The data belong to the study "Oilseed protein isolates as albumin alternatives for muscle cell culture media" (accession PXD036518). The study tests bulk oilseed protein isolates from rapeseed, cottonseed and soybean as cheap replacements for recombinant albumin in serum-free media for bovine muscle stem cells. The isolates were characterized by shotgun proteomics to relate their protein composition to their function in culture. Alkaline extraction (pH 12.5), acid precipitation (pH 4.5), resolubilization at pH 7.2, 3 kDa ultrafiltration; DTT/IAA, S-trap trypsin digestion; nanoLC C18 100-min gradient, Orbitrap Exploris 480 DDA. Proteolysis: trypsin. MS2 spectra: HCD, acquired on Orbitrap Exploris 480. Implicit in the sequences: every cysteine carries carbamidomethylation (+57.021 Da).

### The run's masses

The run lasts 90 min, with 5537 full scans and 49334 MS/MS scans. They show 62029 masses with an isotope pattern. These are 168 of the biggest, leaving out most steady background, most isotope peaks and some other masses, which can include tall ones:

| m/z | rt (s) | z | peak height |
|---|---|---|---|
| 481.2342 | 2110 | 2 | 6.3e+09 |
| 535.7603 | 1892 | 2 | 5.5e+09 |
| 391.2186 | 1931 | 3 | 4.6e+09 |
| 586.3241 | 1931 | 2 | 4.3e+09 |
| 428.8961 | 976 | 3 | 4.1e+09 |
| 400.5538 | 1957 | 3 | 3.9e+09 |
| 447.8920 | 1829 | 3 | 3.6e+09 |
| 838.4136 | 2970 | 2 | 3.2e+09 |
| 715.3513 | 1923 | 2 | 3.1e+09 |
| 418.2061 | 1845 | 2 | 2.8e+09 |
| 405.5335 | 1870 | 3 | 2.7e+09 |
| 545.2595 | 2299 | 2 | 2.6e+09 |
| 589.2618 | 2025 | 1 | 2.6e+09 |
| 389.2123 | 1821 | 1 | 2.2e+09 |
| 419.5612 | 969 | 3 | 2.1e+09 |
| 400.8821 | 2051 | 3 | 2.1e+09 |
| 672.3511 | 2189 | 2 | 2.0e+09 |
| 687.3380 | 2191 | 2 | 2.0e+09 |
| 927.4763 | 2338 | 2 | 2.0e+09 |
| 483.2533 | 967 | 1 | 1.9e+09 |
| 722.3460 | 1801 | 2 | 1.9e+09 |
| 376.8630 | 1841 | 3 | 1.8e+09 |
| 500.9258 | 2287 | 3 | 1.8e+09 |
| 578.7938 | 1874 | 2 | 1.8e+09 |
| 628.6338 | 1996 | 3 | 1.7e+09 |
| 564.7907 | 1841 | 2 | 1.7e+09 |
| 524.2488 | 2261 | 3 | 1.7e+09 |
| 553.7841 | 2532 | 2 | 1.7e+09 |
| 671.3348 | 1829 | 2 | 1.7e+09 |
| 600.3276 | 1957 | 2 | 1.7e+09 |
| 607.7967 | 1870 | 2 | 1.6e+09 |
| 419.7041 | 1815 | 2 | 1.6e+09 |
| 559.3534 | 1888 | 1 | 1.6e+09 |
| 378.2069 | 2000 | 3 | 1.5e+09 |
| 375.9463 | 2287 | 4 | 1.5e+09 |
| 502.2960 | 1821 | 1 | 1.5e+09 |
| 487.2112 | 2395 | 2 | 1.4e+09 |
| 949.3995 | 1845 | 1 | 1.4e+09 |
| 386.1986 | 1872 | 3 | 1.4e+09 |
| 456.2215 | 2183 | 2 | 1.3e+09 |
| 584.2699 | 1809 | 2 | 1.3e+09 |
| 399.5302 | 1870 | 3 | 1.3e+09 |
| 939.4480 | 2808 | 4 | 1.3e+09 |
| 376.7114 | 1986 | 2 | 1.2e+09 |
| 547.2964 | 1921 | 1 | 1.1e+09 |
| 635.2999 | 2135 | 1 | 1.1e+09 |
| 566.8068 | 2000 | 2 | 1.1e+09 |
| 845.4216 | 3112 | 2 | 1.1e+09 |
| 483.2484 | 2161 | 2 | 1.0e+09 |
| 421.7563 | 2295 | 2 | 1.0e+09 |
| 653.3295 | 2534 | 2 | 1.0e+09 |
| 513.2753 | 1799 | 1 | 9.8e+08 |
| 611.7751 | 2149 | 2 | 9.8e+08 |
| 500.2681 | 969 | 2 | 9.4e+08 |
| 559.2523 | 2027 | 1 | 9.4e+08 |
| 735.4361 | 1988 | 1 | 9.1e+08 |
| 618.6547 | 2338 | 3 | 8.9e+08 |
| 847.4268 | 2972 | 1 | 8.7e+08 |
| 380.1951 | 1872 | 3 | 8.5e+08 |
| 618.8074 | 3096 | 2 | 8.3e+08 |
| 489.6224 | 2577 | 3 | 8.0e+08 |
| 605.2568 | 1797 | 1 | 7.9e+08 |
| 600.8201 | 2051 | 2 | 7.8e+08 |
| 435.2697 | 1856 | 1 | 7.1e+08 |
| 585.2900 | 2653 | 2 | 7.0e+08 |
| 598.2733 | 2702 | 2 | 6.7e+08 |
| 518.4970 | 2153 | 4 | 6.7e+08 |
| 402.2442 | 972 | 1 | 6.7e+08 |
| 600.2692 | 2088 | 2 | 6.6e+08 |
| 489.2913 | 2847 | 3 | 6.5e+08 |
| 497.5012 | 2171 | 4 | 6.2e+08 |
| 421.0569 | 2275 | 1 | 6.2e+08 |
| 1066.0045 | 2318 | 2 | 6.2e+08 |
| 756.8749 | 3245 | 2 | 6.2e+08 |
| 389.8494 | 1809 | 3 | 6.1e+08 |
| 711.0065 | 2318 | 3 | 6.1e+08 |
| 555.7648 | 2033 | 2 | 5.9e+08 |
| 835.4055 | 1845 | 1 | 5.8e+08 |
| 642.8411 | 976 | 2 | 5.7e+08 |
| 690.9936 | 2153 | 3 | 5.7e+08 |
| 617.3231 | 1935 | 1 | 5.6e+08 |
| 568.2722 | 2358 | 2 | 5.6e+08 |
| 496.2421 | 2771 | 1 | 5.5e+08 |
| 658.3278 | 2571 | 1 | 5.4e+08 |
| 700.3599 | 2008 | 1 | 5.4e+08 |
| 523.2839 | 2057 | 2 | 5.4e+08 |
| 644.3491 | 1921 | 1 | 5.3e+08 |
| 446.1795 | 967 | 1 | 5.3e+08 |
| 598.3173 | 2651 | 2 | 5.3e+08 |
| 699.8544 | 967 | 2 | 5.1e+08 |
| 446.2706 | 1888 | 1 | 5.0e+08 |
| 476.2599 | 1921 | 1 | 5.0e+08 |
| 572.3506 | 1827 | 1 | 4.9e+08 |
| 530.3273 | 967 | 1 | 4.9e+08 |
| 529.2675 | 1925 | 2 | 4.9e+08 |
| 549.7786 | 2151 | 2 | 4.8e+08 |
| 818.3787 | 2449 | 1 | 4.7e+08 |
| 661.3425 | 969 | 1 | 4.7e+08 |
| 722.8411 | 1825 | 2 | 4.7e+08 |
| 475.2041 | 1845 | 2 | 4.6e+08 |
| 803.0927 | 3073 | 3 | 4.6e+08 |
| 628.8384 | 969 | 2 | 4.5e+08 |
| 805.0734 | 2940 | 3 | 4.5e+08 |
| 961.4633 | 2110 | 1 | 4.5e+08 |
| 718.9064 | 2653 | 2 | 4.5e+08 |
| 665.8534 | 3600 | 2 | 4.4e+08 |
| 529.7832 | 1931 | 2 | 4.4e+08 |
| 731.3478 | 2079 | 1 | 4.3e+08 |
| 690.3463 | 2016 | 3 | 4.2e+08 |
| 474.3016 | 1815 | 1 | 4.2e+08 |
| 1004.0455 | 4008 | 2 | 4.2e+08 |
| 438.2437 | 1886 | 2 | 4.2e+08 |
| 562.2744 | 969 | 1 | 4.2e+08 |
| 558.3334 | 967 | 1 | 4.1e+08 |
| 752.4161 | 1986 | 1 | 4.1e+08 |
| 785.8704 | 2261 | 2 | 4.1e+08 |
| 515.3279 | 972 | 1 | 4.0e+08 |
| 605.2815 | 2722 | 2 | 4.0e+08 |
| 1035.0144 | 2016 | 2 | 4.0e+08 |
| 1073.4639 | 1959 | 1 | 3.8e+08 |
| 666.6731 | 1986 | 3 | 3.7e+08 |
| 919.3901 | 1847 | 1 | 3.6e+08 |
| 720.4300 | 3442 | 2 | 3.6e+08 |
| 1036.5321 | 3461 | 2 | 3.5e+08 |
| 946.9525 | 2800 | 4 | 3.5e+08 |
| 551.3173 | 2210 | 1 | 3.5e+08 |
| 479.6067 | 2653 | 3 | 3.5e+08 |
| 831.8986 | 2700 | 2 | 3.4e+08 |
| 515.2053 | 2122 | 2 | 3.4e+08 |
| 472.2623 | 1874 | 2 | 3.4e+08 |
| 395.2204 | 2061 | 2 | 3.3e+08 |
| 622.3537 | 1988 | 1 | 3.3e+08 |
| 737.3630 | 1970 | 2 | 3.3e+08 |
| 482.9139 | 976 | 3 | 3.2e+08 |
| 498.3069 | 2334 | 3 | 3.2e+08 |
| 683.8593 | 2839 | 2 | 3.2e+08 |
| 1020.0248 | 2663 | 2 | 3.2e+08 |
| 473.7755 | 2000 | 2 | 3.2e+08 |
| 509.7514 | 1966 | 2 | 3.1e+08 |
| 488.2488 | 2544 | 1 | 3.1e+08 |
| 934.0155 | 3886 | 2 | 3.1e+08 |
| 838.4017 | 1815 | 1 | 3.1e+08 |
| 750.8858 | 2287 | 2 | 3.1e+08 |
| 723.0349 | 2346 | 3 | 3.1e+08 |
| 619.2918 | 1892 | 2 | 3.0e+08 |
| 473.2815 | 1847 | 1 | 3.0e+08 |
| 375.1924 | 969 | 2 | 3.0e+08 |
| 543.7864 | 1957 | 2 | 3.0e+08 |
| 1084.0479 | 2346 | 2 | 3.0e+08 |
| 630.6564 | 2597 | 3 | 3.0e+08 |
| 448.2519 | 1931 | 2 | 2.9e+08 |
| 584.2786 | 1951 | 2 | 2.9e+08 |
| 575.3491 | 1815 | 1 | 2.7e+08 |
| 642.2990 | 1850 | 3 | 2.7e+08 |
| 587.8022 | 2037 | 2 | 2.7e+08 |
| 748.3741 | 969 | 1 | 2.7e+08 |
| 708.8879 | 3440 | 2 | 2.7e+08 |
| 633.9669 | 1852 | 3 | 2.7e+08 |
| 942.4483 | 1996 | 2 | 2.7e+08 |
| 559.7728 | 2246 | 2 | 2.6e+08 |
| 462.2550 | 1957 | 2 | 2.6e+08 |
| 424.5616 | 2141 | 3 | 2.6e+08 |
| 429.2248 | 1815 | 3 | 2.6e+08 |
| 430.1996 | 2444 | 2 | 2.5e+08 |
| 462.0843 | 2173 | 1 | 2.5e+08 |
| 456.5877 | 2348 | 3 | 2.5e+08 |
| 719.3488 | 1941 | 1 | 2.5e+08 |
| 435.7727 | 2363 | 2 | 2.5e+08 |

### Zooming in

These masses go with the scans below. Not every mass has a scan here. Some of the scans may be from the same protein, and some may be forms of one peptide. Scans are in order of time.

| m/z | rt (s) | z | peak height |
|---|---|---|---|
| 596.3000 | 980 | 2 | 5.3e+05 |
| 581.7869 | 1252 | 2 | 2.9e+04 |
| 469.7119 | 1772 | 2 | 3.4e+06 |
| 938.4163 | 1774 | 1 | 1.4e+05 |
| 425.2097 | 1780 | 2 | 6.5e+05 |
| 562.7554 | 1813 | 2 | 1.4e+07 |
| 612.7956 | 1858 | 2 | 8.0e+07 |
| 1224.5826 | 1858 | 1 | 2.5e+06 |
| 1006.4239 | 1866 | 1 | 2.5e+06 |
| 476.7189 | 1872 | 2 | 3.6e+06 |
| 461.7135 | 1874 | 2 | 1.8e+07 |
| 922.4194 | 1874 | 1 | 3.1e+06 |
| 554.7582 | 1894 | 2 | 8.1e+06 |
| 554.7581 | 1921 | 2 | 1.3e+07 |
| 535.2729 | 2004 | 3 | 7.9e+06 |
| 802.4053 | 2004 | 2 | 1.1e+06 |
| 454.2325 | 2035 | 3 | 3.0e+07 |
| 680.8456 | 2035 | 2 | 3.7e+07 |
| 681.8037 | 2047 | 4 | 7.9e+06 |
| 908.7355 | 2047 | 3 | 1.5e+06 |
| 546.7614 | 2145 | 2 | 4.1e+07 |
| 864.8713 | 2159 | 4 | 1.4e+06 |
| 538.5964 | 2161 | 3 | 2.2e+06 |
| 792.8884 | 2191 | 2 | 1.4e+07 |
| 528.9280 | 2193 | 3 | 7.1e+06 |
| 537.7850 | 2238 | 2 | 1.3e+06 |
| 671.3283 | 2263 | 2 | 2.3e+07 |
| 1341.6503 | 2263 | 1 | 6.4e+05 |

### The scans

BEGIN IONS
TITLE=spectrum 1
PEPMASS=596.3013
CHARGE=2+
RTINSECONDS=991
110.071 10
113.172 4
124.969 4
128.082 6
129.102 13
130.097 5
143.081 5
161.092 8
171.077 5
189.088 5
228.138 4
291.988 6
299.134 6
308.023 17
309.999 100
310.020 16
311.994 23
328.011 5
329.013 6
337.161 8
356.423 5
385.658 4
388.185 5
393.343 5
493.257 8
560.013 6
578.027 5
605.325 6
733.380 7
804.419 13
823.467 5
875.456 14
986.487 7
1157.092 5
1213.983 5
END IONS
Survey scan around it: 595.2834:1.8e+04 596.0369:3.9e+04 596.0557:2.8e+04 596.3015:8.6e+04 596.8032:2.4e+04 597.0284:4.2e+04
Fragment assignments: 605.325 y5; 733.380 y6; 804.419 y7; 875.456 y8; 189.088 b2; 388.185 b4; 129.102 y1-H2O; 986.487 y9-NH3; 493.257 y9-H2O(2+); 171.077 b2-H2O; 299.134 b3-H2O; 161.092 a2
Best hit: TSQAAQTTQQK [0.99]

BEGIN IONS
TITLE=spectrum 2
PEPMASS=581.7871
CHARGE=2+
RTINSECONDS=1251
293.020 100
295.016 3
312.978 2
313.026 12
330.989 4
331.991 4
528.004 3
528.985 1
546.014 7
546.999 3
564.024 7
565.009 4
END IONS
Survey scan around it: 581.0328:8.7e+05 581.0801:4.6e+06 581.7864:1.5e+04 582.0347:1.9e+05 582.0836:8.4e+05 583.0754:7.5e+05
Fragment assignments: none made
Best hit: TSQAAQTAQEK [0.35]

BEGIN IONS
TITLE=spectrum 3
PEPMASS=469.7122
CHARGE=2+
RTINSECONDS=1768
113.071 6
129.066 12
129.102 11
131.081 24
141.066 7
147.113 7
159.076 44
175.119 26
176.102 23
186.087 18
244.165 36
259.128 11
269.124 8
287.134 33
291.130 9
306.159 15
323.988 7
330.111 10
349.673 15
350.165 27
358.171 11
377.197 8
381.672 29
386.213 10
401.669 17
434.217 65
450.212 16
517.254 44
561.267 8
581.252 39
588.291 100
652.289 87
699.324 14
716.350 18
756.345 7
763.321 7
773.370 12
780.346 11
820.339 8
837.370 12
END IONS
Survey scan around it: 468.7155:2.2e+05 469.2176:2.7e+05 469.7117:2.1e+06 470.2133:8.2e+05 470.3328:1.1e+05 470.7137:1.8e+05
Fragment assignments: 175.119 y1; 306.159 y2; 377.197 y3; 434.217 y4; 581.252 y5; 291.130 y5(2+); 652.289 y6; 780.346 y7; 837.370 y8; 159.076 b2; 287.134 b3; 358.171 b4; 517.254 y5-CH4SO; 259.128 y5-CH4SO(2+); 588.291 y6-CH4SO; 716.350 y7-CH4SO; 763.321 y7-NH3; 773.370 y8-CH4SO; 820.339 y8-NH3; 141.066 b2-H2O; 269.124 b3-H2O; 131.081 a2; 129.066 internal-GA; 186.087 internal-GQ
Best hit: TGQAM(ox)GAMR [0.98]

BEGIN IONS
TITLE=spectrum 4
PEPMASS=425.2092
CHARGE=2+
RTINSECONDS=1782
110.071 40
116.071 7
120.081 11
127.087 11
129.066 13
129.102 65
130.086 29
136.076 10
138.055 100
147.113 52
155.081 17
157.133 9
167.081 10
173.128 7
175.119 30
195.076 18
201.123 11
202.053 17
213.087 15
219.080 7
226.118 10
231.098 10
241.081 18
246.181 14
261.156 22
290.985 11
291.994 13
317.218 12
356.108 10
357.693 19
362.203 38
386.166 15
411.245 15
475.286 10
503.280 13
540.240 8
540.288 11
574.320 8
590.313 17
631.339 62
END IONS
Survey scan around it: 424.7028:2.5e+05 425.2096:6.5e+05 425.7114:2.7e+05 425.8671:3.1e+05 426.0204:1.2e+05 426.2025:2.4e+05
Fragment assignments: 147.113 y1; 246.181 y2; 317.218 y3; 503.280 y5; 574.320 y6; 631.339 y7; 219.080 b2; 129.102 y1-H2O; 130.086 y1-NH3; 155.081 b2-CH4SO; 540.240 b7-CH4SO
Best hit: AM(ox)GAADAVK [0.99]

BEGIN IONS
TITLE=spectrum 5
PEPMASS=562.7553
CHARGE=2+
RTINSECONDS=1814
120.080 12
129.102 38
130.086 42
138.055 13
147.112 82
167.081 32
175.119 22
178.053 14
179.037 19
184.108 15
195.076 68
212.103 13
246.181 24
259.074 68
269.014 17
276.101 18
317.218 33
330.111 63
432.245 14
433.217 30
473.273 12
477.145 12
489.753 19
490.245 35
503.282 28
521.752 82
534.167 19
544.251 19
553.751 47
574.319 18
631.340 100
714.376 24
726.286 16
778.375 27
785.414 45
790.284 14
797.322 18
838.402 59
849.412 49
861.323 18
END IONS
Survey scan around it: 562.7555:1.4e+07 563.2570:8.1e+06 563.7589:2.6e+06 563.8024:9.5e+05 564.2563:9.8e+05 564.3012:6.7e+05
Against scan 4, this peptide measures about 275.09 Da heavier. Shared peaks include scan 4's y1, y2, y3, y5, y6 and y7.
Fragment assignments: 147.112 y1; 246.181 y2; 317.218 y3; 432.245 y4; 503.282 y5; 574.319 y6; 631.340 y7; 778.375 y8; 849.412 y9; 276.101 b2; 129.102 y1-H2O; 130.086 y1-NH3; 714.376 y8-CH4SO; 785.414 y9-CH4SO; 212.103 b2-CH4SO; 259.074 b2-NH3; 330.111 b3-NH3; 477.145 b4-NH3; 534.167 b5-NH3; 790.284 b8-H2O; 861.323 b9-H2O; 553.751 parent-H2O(2+)
Best hit: QM(ox)AM(ox)GAADAVK [0.99]

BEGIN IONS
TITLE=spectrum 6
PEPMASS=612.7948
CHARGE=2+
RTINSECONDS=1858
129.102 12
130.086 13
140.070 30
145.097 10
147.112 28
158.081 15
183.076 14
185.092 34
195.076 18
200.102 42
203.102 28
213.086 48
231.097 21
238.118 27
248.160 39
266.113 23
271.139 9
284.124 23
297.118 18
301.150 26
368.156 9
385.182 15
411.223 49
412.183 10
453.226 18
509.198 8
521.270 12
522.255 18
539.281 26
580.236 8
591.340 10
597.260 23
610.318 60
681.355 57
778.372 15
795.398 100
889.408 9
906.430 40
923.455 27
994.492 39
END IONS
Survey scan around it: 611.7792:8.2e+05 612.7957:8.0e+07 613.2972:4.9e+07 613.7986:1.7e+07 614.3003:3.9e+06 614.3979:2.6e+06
Fragment assignments: 147.112 y1; 248.160 y2; 411.223 y3; 539.281 y4; 610.318 y5; 681.355 y6; 795.398 y7; 923.455 y8; 994.492 y9; 231.097 b2; 129.102 y1-H2O; 130.086 y1-NH3; 521.270 y4-H2O; 522.255 y4-NH3; 778.372 y7-NH3; 906.430 y8-NH3; 453.226 y8-H2O(2+); 213.086 b2-H2O; 284.124 b3-H2O; 412.183 b4-H2O; 597.260 b6-H2O; 203.102 a2; 200.102 internal-AQ; 271.139 internal-AAQ; 301.150 internal-TAQ; 385.182 internal-AQNA
Best hit: ETAQNAAQYTK [0.99]

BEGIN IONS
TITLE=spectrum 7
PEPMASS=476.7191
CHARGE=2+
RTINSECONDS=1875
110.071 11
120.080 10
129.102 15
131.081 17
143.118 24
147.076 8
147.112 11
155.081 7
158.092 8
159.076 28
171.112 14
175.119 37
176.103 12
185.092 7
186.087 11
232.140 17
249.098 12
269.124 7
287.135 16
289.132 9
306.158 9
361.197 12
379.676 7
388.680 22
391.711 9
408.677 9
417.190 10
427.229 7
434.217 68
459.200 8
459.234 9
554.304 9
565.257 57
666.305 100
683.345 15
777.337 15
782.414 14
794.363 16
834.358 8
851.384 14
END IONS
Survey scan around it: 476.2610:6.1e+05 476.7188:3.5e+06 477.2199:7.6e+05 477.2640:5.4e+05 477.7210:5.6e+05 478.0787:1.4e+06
Fragment assignments: 175.119 y1; 306.158 y2; 434.217 y4; 565.257 y5; 666.305 y6; 794.363 y7; 851.384 y8; 159.076 b2; 287.135 b3; 158.092 y1-NH3; 289.132 y2-NH3; 417.190 y4-NH3; 777.337 y7-NH3; 388.680 y7-H2O(2+); 834.358 y8-NH3; 269.124 b3-H2O; 131.081 a2; 186.087 internal-GQ
Best hit: TGQTMGAMR [0.99]

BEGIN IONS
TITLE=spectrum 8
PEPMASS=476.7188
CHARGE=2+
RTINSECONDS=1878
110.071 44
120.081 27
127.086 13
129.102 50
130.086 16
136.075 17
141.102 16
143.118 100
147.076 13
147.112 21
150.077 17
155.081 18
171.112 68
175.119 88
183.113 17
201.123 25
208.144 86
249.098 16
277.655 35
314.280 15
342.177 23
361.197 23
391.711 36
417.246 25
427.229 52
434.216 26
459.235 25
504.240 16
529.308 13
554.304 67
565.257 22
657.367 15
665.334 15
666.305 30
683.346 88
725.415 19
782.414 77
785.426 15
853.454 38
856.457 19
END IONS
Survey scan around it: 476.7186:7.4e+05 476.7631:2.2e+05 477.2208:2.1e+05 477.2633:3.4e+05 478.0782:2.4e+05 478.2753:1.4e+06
Same precursor as scan 7 and at about the same time. Shared peaks include scan 7's y1, y4, y5 and y6.
Fragment assignments: 175.119 y1; 434.216 y4; 565.257 y5; 666.305 y6
Best hit: TGQTMGAMR [0.90]

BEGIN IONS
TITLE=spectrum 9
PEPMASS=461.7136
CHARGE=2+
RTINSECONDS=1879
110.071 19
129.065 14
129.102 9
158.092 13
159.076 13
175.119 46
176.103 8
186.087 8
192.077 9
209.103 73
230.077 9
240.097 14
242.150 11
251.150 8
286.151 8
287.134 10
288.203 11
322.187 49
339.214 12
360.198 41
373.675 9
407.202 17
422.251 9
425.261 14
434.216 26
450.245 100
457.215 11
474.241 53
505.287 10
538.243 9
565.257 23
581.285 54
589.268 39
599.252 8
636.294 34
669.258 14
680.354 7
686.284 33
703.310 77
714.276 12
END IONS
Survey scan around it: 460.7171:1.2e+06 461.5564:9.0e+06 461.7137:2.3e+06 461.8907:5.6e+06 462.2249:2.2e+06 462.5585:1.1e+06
Compared with scan 3, this peptide measures about 16.00 Da lighter. Shared peaks include that scan's b2, b3, y1 and y4. Moved by the same mass: that scan's y5 to 565.257, y6 to 636.294.
Fragment assignments: 175.119 y1; 434.216 y4; 565.257 y5; 636.294 y6; 159.076 b2; 287.134 b3; 158.092 y1-NH3
Best hit: TGQAMGAMR [0.99]
Apparently also in the isolation window: AHIQMVNDNGQR [z=3] - 209.103 b2; 322.187 b3; 360.198 y3; 450.245 b4; 474.241 y4; 581.285 b5; 589.268 y5; 680.354 b6; 703.310 y6

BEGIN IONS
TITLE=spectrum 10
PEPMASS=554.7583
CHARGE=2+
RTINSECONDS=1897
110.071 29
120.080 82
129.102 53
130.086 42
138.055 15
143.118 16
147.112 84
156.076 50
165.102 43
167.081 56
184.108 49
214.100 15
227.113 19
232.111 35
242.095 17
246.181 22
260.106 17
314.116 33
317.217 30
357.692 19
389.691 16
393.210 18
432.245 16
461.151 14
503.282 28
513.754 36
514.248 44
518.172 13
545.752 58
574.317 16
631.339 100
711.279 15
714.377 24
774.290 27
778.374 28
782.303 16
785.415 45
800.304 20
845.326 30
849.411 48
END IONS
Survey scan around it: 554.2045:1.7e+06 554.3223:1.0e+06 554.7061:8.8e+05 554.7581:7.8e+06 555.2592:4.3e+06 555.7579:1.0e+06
Compared with scan 5, the neutral mass is about 15.99 Da lighter. The peaks in common include scan 5's y2, y3, y4, y5, y6, y7, y8 and y9. Moved by the same mass: that scan's b2 to 260.106.
Fragment assignments: 147.112 y1; 246.181 y2; 317.217 y3; 432.245 y4; 503.282 y5; 574.317 y6; 631.339 y7; 778.374 y8; 389.691 y8(2+); 849.411 y9; 260.106 b2; 129.102 y1-H2O; 130.086 y1-NH3; 714.377 y8-CH4SO; 357.692 y8-CH4SO(2+); 785.415 y9-CH4SO; 242.095 b2-H2O; 314.116 b3-NH3; 461.151 b4-NH3; 518.172 b5-NH3; 774.290 b8-H2O; 845.326 b9-H2O; 232.111 a2; 545.752 parent-H2O(2+)
Best hit: QMAM(ox)GAADAVK [0.99]

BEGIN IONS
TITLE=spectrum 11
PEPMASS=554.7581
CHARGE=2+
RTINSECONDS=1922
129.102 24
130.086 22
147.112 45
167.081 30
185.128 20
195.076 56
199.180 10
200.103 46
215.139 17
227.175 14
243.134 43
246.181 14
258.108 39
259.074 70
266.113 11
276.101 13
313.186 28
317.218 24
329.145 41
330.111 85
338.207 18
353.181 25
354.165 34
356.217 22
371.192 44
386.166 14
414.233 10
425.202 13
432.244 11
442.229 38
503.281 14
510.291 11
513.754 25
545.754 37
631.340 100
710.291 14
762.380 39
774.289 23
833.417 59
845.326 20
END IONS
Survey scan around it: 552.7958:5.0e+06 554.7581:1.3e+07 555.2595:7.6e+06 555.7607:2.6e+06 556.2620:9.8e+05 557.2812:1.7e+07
Same precursor as scan 10 and at about the same time. A modification may sit on another residue here, which would move the fragments between the two sites. Recurring here: that scan's y1, y2, y3, y4, y5 and y7.
Fragment assignments: 147.112 y1; 246.181 y2; 317.218 y3; 432.244 y4; 503.281 y5; 631.340 y7; 762.380 y8; 833.417 y9; 276.101 b2; 129.102 y1-H2O; 130.086 y1-NH3; 414.233 y4-H2O; 259.074 b2-NH3; 330.111 b3-NH3; 774.289 b8-H2O; 845.326 b9-H2O; 545.754 parent-H2O(2+); 200.103 internal-GAA; 258.108 internal-AAD; 329.145 internal-AADA
Best hit: QM(ox)AMGAADAVK [0.99]

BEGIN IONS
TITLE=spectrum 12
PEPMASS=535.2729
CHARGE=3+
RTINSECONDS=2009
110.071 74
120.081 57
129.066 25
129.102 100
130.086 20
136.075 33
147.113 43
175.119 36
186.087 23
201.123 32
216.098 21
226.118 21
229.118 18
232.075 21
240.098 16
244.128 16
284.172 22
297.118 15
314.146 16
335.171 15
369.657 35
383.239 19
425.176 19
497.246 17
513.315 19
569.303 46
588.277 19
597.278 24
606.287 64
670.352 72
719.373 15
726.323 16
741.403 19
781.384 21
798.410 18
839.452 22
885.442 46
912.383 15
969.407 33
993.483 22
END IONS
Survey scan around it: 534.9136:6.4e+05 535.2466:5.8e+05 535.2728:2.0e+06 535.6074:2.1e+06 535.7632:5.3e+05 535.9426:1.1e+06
Fragment assignments: 147.113 y1; 383.239 y3; 569.303 y5; 670.352 y6; 798.410 y7; 885.442 y8; 244.128 b2; 606.287 b6; 719.373 b7; 129.102 y1-H2O; 130.086 y1-NH3; 781.384 y7-NH3; 226.118 b2-H2O; 588.277 b6-H2O; 201.123 internal-LS; 216.098 internal-SQ; 425.176 internal-TGEH; 110.071 imm. H; 120.081 imm. F
Best hit: DKTGGFLSQTGEHVK [0.99]

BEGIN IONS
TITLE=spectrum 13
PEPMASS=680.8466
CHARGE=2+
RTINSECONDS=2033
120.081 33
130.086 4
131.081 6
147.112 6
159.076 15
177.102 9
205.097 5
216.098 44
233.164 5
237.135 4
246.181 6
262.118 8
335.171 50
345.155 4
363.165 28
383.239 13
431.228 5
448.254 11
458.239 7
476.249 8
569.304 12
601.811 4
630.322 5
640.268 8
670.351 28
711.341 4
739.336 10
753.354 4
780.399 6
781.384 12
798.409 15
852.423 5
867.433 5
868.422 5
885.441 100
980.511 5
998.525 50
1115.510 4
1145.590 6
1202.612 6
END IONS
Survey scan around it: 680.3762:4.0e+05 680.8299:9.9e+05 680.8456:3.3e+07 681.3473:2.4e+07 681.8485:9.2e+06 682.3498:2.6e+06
Against scan 12, this peptide measures about 243.12 Da lighter. The peaks in common include that scan's y1, y3, y5, y6, y7 and y8. Moved by the same mass: scan 12's b6 to 363.165 (b4 here), b7 to 476.249 (b5 here).
Fragment assignments: 147.112 y1; 246.181 y2; 383.239 y3; 569.304 y5; 670.351 y6; 798.409 y7; 885.441 y8; 998.525 y9; 1145.590 y10; 1202.612 y11; 601.811 y11(2+); 630.322 y12(2+); 159.076 b2; 216.098 b3; 363.165 b4; 476.249 b5; 1115.510 b11; 130.086 y1-NH3; 780.399 y7-H2O; 781.384 y7-NH3; 867.433 y8-H2O; 868.422 y8-NH3; 980.511 y9-H2O; 345.155 b4-H2O; 458.239 b5-H2O; 131.081 a2; 335.171 a4; 448.254 a5; 177.102 internal-GF-CO; 205.097 internal-GF; 237.135 internal-HV; 262.118 internal-GGF; 120.081 imm. F
Best hit: TGGFLSQTGEHVK [0.99]

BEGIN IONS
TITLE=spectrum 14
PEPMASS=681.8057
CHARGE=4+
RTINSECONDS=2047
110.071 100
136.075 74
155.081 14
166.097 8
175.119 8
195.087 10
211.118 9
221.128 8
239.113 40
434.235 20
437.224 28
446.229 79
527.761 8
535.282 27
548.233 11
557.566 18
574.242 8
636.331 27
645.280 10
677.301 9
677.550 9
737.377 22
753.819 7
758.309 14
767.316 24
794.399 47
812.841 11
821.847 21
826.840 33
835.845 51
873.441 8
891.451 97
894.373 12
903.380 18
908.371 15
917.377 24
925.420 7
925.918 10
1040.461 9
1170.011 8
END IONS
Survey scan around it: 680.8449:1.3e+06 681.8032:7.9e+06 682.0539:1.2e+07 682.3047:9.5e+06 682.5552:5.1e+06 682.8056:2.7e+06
Fragment assignments: 175.119 y1; 434.235 y4; 535.282 y5; 636.331 y6; 737.377 y7; 794.399 y8; 891.451 y9; 446.229 y9(2+); 527.761 y10(2+); 925.420 y16(2+); 1040.461 y18(2+); 1170.011 y21(2+); 239.113 b2; 574.242 b5; 645.280 b6; 767.316 b13(2+); 835.845 b14(2+); 557.566 b14(3+); 917.377 b15(2+); 873.441 y9-H2O; 437.224 y9-H2O(2+); 758.309 b13-H2O(2+); 826.840 b14-H2O(2+); 908.371 b15-H2O(2+); 211.118 a2; 677.301 parent-H2O(4+); 677.550 parent-NH3(4+); 155.081 internal-PG; 110.071 imm. H; 136.075 imm. Y; 925.918 y16(2+) isotope
Best hit: HTFGMATEEEDREHYPGTTTGTTR [0.99]

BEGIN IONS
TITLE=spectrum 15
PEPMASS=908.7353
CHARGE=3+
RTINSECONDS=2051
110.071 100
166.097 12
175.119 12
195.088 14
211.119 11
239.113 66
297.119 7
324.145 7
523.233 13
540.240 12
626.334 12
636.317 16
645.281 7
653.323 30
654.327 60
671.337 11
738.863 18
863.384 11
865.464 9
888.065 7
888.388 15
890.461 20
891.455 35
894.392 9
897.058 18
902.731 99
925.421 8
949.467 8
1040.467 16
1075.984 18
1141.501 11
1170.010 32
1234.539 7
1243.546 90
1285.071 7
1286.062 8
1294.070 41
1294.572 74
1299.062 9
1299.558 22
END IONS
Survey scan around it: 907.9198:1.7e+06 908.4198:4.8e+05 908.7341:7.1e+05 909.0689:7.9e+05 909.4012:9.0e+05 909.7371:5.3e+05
The same neutral mass as scan 14, at another charge and at about the same time. Recurring here: scan 14's b2, b6, y1, y9, y16(2+), y18(2+) and y21(2+).
Fragment assignments: 175.119 y1; 891.455 y9; 738.863 y13(2+); 925.421 y16(2+); 1040.467 y18(2+); 1075.984 y19(2+); 1141.501 y20(2+); 1170.010 y21(2+); 1243.546 y22(2+); 1294.070 y23(2+); 239.113 b2; 645.281 b6; 1234.539 y22-H2O(2+); 1285.071 y23-H2O(2+); 211.119 a2; 902.731 parent-H2O(3+); 110.071 imm. H; 1294.572 y23(2+) isotope
Best hit: HTFGMATEEEDREHYPGTTTGTTR [0.90]

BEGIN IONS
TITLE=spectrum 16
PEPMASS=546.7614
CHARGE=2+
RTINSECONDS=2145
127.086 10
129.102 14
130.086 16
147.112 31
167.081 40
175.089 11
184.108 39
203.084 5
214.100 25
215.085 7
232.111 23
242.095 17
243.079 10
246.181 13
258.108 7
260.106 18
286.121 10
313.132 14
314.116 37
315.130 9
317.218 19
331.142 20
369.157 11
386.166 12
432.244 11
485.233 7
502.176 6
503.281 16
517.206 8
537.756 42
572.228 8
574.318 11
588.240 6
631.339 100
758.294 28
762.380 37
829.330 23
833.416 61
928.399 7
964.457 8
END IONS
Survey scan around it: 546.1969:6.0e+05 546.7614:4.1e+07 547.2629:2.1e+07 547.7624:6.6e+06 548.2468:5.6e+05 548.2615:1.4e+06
Against scan 11, the neutral mass is about 15.99 Da lighter. Recurring here: scan 11's y1, y2, y3, y4, y5, y7, y8 and y9. Shifted by that mass: scan 11's b2 to 260.106.
Fragment assignments: 147.112 y1; 246.181 y2; 317.218 y3; 432.244 y4; 503.281 y5; 574.318 y6; 631.339 y7; 762.380 y8; 833.416 y9; 964.457 y10; 260.106 b2; 331.142 b3; 129.102 y1-H2O; 130.086 y1-NH3; 242.095 b2-H2O; 243.079 b2-NH3; 313.132 b3-H2O; 314.116 b3-NH3; 502.176 b5-NH3; 572.228 b6-H2O; 758.294 b8-H2O; 829.330 b9-H2O; 928.399 b10-H2O; 232.111 a2; 537.756 parent-H2O(2+); 175.089 internal-MA-CO; 203.084 internal-MA; 258.108 internal-AAD; 315.130 internal-GAAD
Best hit: QMAMGAADAVK [0.99]

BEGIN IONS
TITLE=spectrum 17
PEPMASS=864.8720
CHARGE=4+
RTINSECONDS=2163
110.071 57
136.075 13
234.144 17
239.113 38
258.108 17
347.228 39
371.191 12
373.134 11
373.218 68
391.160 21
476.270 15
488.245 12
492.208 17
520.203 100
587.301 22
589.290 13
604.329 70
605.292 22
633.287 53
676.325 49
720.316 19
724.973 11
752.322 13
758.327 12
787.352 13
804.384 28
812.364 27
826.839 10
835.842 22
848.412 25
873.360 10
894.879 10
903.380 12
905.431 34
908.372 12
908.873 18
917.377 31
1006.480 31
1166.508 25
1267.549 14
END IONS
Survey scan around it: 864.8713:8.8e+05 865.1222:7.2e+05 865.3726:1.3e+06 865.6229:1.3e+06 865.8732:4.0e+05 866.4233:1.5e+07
Fragment assignments: 373.218 y3; 488.245 y4; 589.290 y5; 676.325 y6; 804.384 y7; 905.431 y8; 1006.480 y9; 1166.508 y10; 1267.549 y11; 812.364 y15(2+); 239.113 b2; 835.842 b14(2+); 917.377 b15(2+); 787.352 y7-NH3; 826.839 b14-H2O(2+); 908.372 b15-H2O(2+); 110.071 imm. H; 136.075 imm. Y; 908.873 b15-H2O(2+) isotope
Best hit: HTFGMATEEEDREHYPGTTTCTTQSTDPTR [0.90]

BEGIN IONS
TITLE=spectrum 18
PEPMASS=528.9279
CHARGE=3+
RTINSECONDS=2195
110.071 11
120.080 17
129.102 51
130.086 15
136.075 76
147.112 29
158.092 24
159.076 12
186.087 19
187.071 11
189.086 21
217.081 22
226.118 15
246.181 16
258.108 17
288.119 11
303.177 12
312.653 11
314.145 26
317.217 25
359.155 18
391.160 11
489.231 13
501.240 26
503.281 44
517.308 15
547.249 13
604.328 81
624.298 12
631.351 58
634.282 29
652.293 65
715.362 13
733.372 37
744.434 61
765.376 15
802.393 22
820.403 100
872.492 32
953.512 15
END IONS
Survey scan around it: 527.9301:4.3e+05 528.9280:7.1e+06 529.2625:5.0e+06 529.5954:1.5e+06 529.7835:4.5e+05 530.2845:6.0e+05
Fragment assignments: 147.112 y1; 246.181 y2; 317.217 y3; 503.281 y5; 604.328 y6; 733.372 y7; 820.403 y8; 489.231 b5; 652.293 b6; 765.376 b7; 129.102 y1-H2O; 130.086 y1-NH3; 715.362 y7-H2O; 802.393 y8-H2O; 226.118 b2-H2O; 634.282 b6-H2O; 624.298 a6; 159.076 internal-TG; 187.071 internal-GE; 189.086 internal-SE-CO; 217.081 internal-SE; 258.108 internal-GEA; 288.119 internal-ETG; 359.155 internal-TGEA; 136.075 imm. Y
Best hit: DKTGSYLSETGEAVK [0.99]

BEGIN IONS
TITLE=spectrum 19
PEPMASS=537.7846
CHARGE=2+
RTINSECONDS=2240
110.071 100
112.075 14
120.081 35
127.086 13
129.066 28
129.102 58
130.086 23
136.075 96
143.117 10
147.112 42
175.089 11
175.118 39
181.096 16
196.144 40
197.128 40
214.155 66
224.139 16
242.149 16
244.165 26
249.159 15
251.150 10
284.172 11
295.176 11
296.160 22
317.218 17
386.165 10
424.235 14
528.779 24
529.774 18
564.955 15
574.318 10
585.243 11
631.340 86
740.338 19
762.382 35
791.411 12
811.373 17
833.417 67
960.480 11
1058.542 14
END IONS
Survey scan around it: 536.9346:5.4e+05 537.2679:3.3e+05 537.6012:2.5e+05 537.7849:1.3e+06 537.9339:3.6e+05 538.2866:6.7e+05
Relative to scan 4, this peptide measures about 225.15 Da heavier. Shared peaks include scan 4's y1, y3, y6 and y7.
Fragment assignments: 147.112 y1; 317.218 y3; 574.318 y6; 631.340 y7; 762.382 y8; 833.417 y9; 242.149 b2; 129.102 y1-H2O; 130.086 y1-NH3; 224.139 b2-H2O; 295.176 b3-H2O; 296.160 b3-NH3; 740.338 b8-H2O; 811.373 b9-H2O; 214.155 a2; 528.779 parent-H2O(2+); 129.066 internal-GA
Best hit: QIAMGAADAVK [0.99]

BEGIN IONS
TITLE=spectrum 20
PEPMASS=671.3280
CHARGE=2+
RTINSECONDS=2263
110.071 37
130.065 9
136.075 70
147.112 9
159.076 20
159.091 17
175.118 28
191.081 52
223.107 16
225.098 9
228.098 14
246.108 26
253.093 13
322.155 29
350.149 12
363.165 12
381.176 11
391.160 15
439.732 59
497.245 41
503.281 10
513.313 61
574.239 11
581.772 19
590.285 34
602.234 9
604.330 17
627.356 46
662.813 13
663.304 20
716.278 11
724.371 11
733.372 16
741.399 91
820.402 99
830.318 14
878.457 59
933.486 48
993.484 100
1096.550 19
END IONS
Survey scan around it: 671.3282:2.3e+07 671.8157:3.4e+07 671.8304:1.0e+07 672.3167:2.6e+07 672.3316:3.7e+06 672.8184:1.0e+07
Relative to scan 18, the neutral mass is about 243.12 Da lighter. Recurring here: that scan's y1, y5, y6, y7 and y8. Shifted by that mass: that scan's b5 to 246.108 (b3 here).
Fragment assignments: 147.112 y1; 503.281 y5; 604.330 y6; 733.372 y7; 820.402 y8; 933.486 y9; 1096.550 y10; 159.076 b2; 246.108 b3; 228.098 b3-H2O; 391.160 b4-H2O; 662.813 parent-NH3(2+); 136.075 imm. Y
Best hit: TGSYLSETGEAVK [0.99]

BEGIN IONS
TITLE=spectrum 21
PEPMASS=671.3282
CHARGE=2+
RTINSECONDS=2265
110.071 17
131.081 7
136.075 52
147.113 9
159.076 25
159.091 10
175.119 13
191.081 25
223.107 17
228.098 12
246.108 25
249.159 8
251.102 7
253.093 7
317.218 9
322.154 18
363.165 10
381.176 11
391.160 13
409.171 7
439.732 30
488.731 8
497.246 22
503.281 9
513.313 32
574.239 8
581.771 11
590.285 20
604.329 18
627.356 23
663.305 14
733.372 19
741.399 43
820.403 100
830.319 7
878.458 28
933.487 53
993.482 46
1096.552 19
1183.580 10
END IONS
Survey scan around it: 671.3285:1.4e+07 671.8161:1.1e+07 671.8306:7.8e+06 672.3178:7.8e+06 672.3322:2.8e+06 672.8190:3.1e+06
Same precursor as scan 20 and at about the same time. The peaks in common include that scan's b3, y1, y5, y6, y7, y8, y9 and y10.
Fragment assignments: 147.113 y1; 317.218 y3; 503.281 y5; 604.329 y6; 733.372 y7; 820.403 y8; 933.487 y9; 1096.552 y10; 1183.580 y11; 159.076 b2; 246.108 b3; 409.171 b4; 228.098 b3-H2O; 391.160 b4-H2O; 131.081 a2; 381.176 a4; 223.107 internal-SY-CO; 251.102 internal-SY; 136.075 imm. Y
Best hit: TGSYLSETGEAVK [0.99]

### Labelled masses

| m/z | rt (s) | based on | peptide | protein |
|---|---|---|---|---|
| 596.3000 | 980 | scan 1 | TSQAAQTTQQK | Late embryogenesis abundant protein 76 (P13934) |
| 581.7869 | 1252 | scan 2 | TSQAAQTAQEK (only a guess) | Late embryogenesis abundant protein 76 (P13934), if the peptide is right |
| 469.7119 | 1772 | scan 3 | TGQAM(ox)GAMR | Late embryogenesis abundant protein 76 (P13934) |
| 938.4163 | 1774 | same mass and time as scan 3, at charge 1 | TGQAM(ox)GAMR | Late embryogenesis abundant protein 76 (P13934) |
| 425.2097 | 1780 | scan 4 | AM(ox)GAADAVK | Late embryogenesis abundant protein 76 (P13934) |
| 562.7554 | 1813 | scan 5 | QM(ox)AM(ox)GAADAVK | Late embryogenesis abundant protein 76 (P13934) |
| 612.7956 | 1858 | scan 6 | ETAQNAAQYTK | Late embryogenesis abundant protein 76 (P13934) |
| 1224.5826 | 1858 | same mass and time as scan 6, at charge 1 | ETAQNAAQYTK | Late embryogenesis abundant protein 76 (P13934) |
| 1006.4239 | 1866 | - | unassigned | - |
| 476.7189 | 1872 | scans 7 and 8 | TGQTMGAMR | a variant or close relative of Late embryogenesis abundant protein 76 (P13934) |
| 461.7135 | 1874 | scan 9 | TGQAMGAMR | Late embryogenesis abundant protein 76 (P13934) |
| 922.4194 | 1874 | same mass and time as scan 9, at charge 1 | TGQAMGAMR | Late embryogenesis abundant protein 76 (P13934) |
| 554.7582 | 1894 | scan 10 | QMAM(ox)GAADAVK | Late embryogenesis abundant protein 76 (P13934) |
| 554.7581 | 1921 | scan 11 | QM(ox)AMGAADAVK | Late embryogenesis abundant protein 76 (P13934) |
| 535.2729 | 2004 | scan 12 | DKTGGFLSQTGEHVK | Late embryogenesis abundant protein 76 (P13934) |
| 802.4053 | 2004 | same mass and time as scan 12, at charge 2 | DKTGGFLSQTGEHVK | Late embryogenesis abundant protein 76 (P13934) |
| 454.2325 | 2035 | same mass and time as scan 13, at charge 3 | TGGFLSQTGEHVK | Late embryogenesis abundant protein 76 (P13934) |
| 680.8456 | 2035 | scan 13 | TGGFLSQTGEHVK | Late embryogenesis abundant protein 76 (P13934) |
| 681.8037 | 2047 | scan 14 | HTFGMATEEEDREHYPGTTTGTTR | a variant or close relative of Late embryogenesis abundant protein 76 (P13934) |
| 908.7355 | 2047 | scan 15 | HTFGMATEEEDREHYPGTTTGTTR | a variant or close relative of Late embryogenesis abundant protein 76 (P13934) |
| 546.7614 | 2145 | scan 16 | QMAMGAADAVK | Late embryogenesis abundant protein 76 (P13934) |
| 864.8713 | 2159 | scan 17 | HTFGMATEEEDREHYPGTTTCTTQSTDPTR | Late embryogenesis abundant protein 76 (P13934) |
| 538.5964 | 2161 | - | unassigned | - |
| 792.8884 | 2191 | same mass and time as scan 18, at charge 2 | DKTGSYLSETGEAVK | Late embryogenesis abundant protein 76 (P13934) |
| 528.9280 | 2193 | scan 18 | DKTGSYLSETGEAVK | Late embryogenesis abundant protein 76 (P13934) |
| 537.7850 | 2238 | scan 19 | QIAMGAADAVK | a variant or close relative of Late embryogenesis abundant protein 76 (P13934) |
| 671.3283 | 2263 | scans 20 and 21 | TGSYLSETGEAVK | Late embryogenesis abundant protein 76 (P13934) |
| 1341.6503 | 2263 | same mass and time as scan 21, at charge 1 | TGSYLSETGEAVK | Late embryogenesis abundant protein 76 (P13934) |

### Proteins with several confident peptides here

- Scans 1, 3, 4, 5, 6, 7, 8, 9, 10, 11, 12, 13, 14, 15, 16, 17, 18, 19, 20 and 21: 13 peptides of Late embryogenesis abundant protein 76 (P13934) or of its close relatives. Scan 2 may belong here too.